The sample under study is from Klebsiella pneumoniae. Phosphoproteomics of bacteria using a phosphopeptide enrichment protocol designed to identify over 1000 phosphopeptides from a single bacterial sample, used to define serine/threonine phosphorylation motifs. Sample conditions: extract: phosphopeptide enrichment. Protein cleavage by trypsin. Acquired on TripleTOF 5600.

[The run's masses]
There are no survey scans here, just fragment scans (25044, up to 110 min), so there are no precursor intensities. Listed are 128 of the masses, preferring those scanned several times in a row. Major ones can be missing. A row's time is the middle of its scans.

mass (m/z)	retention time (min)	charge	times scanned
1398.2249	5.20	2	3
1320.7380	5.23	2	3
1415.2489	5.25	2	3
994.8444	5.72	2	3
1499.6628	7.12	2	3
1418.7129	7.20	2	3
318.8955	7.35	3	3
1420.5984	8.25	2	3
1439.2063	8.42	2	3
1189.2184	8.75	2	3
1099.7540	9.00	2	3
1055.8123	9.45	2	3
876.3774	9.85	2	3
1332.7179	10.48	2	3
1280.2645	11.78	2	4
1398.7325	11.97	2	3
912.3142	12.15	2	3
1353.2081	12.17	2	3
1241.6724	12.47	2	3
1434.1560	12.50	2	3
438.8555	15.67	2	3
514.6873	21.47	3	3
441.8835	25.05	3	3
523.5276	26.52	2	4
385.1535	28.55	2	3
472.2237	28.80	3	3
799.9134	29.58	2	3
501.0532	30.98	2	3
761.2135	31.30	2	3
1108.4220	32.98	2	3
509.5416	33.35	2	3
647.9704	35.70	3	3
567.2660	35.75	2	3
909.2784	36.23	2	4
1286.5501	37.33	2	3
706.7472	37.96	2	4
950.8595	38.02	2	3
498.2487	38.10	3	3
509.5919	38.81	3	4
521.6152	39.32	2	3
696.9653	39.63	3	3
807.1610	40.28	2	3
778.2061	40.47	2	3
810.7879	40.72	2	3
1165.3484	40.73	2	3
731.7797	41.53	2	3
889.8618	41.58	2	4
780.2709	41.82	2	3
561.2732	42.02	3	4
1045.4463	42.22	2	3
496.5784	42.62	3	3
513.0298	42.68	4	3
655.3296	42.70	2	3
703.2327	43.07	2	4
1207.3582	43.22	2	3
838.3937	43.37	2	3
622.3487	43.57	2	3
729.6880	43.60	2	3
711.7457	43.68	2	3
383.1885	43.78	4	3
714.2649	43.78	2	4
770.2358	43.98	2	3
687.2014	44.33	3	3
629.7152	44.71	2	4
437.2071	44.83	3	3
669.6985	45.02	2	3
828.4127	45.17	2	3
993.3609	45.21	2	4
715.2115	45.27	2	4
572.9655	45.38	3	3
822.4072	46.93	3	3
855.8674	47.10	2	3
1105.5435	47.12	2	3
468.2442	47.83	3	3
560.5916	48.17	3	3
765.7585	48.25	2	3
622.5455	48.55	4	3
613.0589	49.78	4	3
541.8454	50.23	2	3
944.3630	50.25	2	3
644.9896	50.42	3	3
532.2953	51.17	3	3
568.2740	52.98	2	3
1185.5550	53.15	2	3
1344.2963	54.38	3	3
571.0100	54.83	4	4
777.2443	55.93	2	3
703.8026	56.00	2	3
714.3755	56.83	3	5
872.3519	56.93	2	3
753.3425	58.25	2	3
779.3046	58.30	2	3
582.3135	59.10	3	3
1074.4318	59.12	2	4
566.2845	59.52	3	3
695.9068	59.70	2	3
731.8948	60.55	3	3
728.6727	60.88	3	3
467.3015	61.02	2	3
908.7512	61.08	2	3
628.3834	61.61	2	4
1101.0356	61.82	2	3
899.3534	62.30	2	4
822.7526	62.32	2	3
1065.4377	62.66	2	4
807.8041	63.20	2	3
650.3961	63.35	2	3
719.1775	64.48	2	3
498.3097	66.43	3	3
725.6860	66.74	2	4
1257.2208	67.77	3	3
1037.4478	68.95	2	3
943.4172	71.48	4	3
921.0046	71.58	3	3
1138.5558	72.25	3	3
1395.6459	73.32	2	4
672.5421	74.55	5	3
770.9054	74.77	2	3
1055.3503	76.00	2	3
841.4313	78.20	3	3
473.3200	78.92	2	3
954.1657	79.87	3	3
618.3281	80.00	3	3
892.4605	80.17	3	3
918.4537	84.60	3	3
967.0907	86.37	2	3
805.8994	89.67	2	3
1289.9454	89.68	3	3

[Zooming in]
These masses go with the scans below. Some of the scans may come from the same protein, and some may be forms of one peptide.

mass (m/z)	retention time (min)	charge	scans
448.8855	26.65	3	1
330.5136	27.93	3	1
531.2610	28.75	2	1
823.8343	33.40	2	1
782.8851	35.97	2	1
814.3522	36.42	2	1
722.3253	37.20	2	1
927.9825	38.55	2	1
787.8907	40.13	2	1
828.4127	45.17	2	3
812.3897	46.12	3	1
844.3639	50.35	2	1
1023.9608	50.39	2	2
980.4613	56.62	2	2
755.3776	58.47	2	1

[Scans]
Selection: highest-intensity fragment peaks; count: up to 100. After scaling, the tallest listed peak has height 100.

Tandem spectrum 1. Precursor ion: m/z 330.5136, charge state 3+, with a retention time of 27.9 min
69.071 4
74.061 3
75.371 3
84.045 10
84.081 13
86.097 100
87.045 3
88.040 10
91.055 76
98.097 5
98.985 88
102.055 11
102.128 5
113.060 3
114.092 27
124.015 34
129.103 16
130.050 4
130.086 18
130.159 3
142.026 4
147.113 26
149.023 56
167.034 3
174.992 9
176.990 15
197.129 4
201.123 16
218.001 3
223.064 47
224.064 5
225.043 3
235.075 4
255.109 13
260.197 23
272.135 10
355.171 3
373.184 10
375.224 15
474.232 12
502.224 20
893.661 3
First choice: DRTEIDLK
Est. probability: 95%
Identified fragments: y1 147.113, y1^2 74.061, y2 260.197, y3 375.224, b2 272.135, b3 373.184, b4 502.224, y1-H2O 129.103, y1-NH3 130.086, b2-NH3 255.109, b3-H2O 355.171, a1 88.040, a4 474.232, E-H2O immonium 84.045, K-NH3 immonium 84.081, L/I immonium 86.097, E immonium 102.055

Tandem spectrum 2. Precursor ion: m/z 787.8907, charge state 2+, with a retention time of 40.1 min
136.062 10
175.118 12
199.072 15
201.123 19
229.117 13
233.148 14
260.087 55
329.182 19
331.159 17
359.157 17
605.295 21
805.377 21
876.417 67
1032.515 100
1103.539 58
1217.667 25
First choice: SGDVLAGVAAESSQQR
Est. probability: 99%
Identified fragments: y1 175.118, y5 605.295, y7 805.377, y8 876.417, y10 1032.515, y11 1103.539, b3 260.087, b4 359.157, a4 331.159

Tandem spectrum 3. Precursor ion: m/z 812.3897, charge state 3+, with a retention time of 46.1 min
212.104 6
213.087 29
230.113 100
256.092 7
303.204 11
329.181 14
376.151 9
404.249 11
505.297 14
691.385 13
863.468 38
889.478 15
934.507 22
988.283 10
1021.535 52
First choice: KTGKPDYVTDS[Phospho]AASATAWTTGVK
Est. probability: 55%
Runners-up: KTGKPDYVT[Phospho]DSAASATAWTTGVK (25%)
Identified fragments for the leading candidate: y3 303.204, y4 404.249, y5 505.297, y6 691.385, y8 863.468, y9 934.507, y10 1021.535, b8 889.478, int(AAS-H2O) 212.104, int(PD) 213.087, int(AAS) 230.113, int(PDY) 376.151

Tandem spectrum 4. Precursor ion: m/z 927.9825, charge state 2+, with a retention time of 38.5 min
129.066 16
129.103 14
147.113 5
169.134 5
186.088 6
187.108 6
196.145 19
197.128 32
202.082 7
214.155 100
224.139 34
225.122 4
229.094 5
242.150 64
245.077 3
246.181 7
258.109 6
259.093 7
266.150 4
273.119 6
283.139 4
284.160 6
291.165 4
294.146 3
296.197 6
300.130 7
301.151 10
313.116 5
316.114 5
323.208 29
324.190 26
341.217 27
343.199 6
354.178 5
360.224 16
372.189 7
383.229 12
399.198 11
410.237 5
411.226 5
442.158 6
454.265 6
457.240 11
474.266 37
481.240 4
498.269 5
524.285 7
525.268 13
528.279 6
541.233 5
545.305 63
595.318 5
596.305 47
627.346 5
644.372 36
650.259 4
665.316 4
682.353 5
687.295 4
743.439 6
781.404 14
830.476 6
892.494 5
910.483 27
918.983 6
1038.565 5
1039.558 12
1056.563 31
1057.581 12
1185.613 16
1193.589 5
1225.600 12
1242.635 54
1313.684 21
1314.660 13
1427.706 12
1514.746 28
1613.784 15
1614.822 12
First choice: QIVSNAGEEPSVVANNVK
Est. probability: 99%
Identified fragments: y1 147.113, y2 246.181, y3 360.224, y4 474.266, y5 545.305, y6 644.372, y7 743.439, y8 830.476, y10 1056.563, y11 1185.613, y12 1242.635, y13 1313.684, y14 1427.706, y15 1514.746, b2 242.150, b3 341.217, y1-H2O 129.103, y3-NH3 343.199, y4-NH3 457.240, y5-NH3 528.279, y6-NH3 627.346, y10-H2O 1038.565, y10-NH3 1039.558, y12-NH3 1225.600, b2-H2O 224.139, b2-NH3 225.122, b3-H2O 323.208, b3-NH3 324.190, b4-H2O 410.237, b4-NH3 411.226, b5-H2O 524.285, b5-NH3 525.268, b6-H2O 595.318, b6-NH3 596.305, b12-H2O 1193.589, a2 214.155, parent-H2O^2 918.983, int(AG) 129.066, int(NA) 186.088, int(VS) 187.108, int(SN) 202.082, int(NN) 229.094, int(AGE) 258.109, int(EE) 259.093, int(PSV-H2O) 266.150, int(SNA) 273.119, int(VSN-H2O) 283.139, int(PSV) 284.160, int(ANN) 300.130, int(VSN) 301.151, int(GEE) 316.114, int(VSNA) 372.189, int(PSVV) 383.229, int(VANN) 399.198, int(PSVVA) 454.265

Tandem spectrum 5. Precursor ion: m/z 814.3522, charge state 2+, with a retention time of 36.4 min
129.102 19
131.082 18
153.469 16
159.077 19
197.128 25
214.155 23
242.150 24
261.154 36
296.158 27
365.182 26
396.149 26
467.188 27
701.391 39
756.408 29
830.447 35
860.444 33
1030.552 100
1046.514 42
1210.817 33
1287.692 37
First choice: SAAS[Phospho]NAGEAVDNSINK
Est. probability: 85%
Identified fragments: y2 261.154, y8 860.444, y10 1046.514, b2 159.077, y1-H2O 129.102, a2 131.082

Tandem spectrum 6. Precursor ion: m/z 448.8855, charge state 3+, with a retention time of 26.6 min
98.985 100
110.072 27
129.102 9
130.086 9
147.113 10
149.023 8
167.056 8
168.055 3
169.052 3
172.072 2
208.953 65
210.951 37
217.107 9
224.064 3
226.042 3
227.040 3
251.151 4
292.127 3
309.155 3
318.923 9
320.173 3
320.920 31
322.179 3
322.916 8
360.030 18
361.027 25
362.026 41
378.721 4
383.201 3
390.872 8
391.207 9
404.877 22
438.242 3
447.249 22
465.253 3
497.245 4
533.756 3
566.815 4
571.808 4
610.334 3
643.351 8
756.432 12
First choice: NGS[Phospho]IHLGRPADK
Est. probability: 99%
Identified fragments: y1 147.113, y6 643.351, y6^2 322.179, y7 756.432, y7^2 378.721, y8^2 447.249, b2 172.072, y1-H2O 129.102, y1-NH3 130.086, y8-H2O^2 438.242, y11-H3PO4^2 566.815, H immonium 110.072

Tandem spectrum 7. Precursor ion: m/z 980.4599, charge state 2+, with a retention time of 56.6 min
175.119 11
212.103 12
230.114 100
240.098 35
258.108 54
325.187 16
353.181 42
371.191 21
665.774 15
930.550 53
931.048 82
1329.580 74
First choice: EQIIFPEIDY[Phospho]DKVDR
Est. probability: 90%
Identified fragments: y1 175.119, y10 1329.580, b2 258.108, b3 371.191, b2-H2O 240.098, b3-H2O 353.181, a2 230.114

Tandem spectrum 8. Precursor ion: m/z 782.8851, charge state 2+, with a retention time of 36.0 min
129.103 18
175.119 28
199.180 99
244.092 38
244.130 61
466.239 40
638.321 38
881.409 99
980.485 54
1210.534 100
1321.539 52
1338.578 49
First choice: LIQDDVNETAYQR
Est. probability: 99%
Identified fragments: y1 175.119, y3 466.239, y5 638.321, y7 881.409, y8 980.485, y10 1210.534, y11 1338.578, a2 199.180, int(QD) 244.092

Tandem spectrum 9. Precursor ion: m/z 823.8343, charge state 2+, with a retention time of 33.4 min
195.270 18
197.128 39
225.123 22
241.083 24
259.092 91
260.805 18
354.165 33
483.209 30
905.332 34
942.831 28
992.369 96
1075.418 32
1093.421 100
First choice: [Gln->pyro-Glu]-QIEEATSDY[Phospho]DREK
Est. probability: 99%
Identified fragments: y6 905.332, y7 992.369, y8 1093.421, b2 225.123, b3 354.165, b4 483.209, y8-H2O 1075.418, a2 197.128, int(EE-H2O) 241.083, int(EE) 259.092

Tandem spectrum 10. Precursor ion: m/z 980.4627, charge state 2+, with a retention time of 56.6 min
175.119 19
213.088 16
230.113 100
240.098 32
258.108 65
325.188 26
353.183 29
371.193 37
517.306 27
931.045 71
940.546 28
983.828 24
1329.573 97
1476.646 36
The same precursor as scan 7 and at about the same time. The peaks in common include that scan's b2, b3, y1 and y10.
First choice: EQIIFPEIDY[Phospho]DKVDR
Est. probability: 90%
Identified fragments: y1 175.119, y4 517.306, y10 1329.573, y11 1476.646, b2 258.108, b3 371.193, b2-H2O 240.098, b3-H2O 353.183, a2 230.113

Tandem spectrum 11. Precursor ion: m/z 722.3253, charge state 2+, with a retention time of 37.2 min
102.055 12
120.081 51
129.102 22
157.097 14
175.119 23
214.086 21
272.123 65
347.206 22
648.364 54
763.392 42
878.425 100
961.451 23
First choice: VGDFM[Oxidation]DDSTITAR
Est. probability: 99%
Identified fragments: y1 175.119, y3 347.206, y6 648.364, y7 763.392, y8 878.425, b2 157.097, b3 272.123, a2 129.102, F immonium 120.081

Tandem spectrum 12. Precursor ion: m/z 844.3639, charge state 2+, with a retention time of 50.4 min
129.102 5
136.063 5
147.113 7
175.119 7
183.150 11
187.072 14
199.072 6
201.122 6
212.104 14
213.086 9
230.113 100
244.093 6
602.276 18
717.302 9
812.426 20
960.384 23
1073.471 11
First choice: GELGEELNEDIAY[Phospho]R
Est. probability: 90%
Identified fragments: y1 175.119, y4 602.276, y5 717.302, y7 960.384, y8 1073.471, b2 187.072

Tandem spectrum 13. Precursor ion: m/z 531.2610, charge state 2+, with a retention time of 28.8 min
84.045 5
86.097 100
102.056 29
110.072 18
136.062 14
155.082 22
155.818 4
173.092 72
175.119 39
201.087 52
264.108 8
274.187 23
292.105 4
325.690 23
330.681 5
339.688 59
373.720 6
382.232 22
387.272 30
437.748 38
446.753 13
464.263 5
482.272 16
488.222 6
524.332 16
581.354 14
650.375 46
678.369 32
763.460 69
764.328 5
First choice: AEIS[Phospho]GHIVR
Est. probability: 99%
Identified fragments: y1 175.119, y2 274.187, y3 387.272, y4 524.332, y5 581.354, b2 201.087, y6-H3PO4 650.375, y6-H3PO4^2 325.690, y7-H3PO4 763.460, y7-H3PO4^2 382.232, y8-H3PO4^2 446.753, a2 173.092, parent-H3PO4^2 482.272, E-H2O immonium 84.045, L/I immonium 86.097, E immonium 102.056, H immonium 110.072

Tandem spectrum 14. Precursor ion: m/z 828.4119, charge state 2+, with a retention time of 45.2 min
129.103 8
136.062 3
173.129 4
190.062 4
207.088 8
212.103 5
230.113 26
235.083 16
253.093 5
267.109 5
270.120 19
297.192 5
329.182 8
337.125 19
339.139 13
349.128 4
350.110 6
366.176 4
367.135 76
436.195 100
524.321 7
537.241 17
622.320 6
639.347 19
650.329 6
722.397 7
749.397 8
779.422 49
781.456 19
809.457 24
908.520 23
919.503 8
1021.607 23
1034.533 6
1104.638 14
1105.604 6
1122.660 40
First choice: KGGPLADGIVITPS[Phospho]HN
Est. probability: 99%
Identified fragments: y2 270.120, b6 524.321, b7 639.347, b9 809.457, b10 908.520, b11 1021.607, b12 1122.660, y2-NH3 253.093, y3-H3PO4 339.139, y4-H3PO4 436.195, y5-H3PO4 537.241, y6-H3PO4 650.329, y7-H3PO4 749.397, y9-H3PO4 919.503, y10-H3PO4 1034.533, b7-NH3 622.320, b12-H2O 1104.638, a9 781.456, parent-H3PO4^2 779.422, int(GGP) 212.103

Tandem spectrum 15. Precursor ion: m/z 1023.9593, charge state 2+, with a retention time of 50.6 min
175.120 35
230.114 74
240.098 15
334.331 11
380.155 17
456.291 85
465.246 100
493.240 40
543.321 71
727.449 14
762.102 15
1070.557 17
First choice: [Gln->pyro-Glu]-QQAS[Phospho]LEEQNNDALSPAIR
Est. probability: 90%
Identified fragments: y1 175.120, y4 456.291, y5 543.321, y7 727.449, y10 1070.557, b2 240.098, b4-H3PO4 380.155, b5-H3PO4 493.240

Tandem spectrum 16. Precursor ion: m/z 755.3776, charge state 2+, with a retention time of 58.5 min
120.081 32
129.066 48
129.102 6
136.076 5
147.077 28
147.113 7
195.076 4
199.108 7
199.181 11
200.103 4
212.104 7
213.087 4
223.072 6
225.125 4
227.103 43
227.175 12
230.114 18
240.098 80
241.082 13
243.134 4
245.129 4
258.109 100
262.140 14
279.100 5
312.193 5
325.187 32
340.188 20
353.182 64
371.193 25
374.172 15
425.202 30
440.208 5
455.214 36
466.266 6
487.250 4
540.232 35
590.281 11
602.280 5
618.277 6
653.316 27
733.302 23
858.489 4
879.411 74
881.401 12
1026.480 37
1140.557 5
Against scan 7, the neutral mass is about 450.16 Da lighter. The peaks in common include scan 7's b2 and b3. Moved by the same mass: scan 7's y10 to 879.411 (y7 here).
First choice: EQIIFPEIDYDK
Est. probability: 99%
Identified fragments: y1 147.113, y2 262.140, y3 425.202, y4 540.232, y5 653.316, y7 879.411, y7^2 440.208, y8 1026.480, b2 258.109, b3 371.193, y1-H2O 129.102, b2-H2O 240.098, b2-NH3 241.082, b3-H2O 353.182, b4-H2O 466.266, a2 230.114, int(PE-CO) 199.108, int(II-CO) 199.181, int(EI-H2O) 225.125, int(PE) 227.103, int(II) 227.175, int(EI) 243.134, int(FP) 245.129, int(DY) 279.100, int(PEI) 340.188, int(FPE) 374.172, int(PEID) 455.214, int(PEIDY) 618.277, int(PEIDYD) 733.302, F immonium 120.081, Y immonium 136.076

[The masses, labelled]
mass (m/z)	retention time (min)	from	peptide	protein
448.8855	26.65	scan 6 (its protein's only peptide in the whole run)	NGS[Phospho]IHLGRPADK	Transcriptional regulator (A0AAX2BWG3) (rests on one peptide)
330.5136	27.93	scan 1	DRTEIDLK	KPN78578_01770
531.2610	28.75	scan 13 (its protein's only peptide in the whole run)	AEIS[Phospho]GHIVR	accB (rests on one peptide)
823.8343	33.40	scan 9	[Gln->pyro-Glu]-QIEEATSDY[Phospho]DREK	groEL
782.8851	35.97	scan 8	LIQDDVNETAYQR	Ethanolamine ammonia-lyase large subunit (A0A378FZR4)
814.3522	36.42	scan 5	SAAS[Phospho]NAGEAVDNSINK	osmY
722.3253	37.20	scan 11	VGDFM[Oxidation]DDSTITAR	osmY
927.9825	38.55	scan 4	QIVSNAGEEPSVVANNVK	groEL
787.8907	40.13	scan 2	SGDVLAGVAAESSQQR	Ethanolamine ammonia-lyase large subunit (A0A378FZR4)
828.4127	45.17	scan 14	KGGPLADGIVITPS[Phospho]HN	pgm
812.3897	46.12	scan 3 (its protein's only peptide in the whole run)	KTGKPDYVTDS[Phospho]AASATAWTTGVK (uncertain)	phoA, if the peptide is right (rests on one peptide)
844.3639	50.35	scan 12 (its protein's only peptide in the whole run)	GELGEELNEDIAY[Phospho]R	manB (rests on one peptide)
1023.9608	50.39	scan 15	[Gln->pyro-Glu]-QQAS[Phospho]LEEQNNDALSPAIR	odhB
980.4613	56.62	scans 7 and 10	EQIIFPEIDY[Phospho]DKVDR	rplE
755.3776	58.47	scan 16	EQIIFPEIDYDK	rplE

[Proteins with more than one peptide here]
- Scans 2 and 8: 2 peptides of Ethanolamine ammonia-lyase large subunit (eutB_3, A0A378FZR4). These scans cover residues 29-44 and 75-87 of its 453 residues.
- Scans 4 and 9: 2 peptides of Chaperonin GroEL (groEL, A6TH53). These scans cover residues 352-364 and 453-470 of its 548 residues.
- Scans 5 and 11: 2 peptides of Osmotically-inducible protein Y (osmY, A0A485VQK3). These scans cover residues 36-64 of its 206 residues.
- Scans 7, 10 and 16: 2 peptides of Large ribosomal subunit protein uL5 (rplE, A6TEW0). These scans cover residues 134-148 of its 179 residues.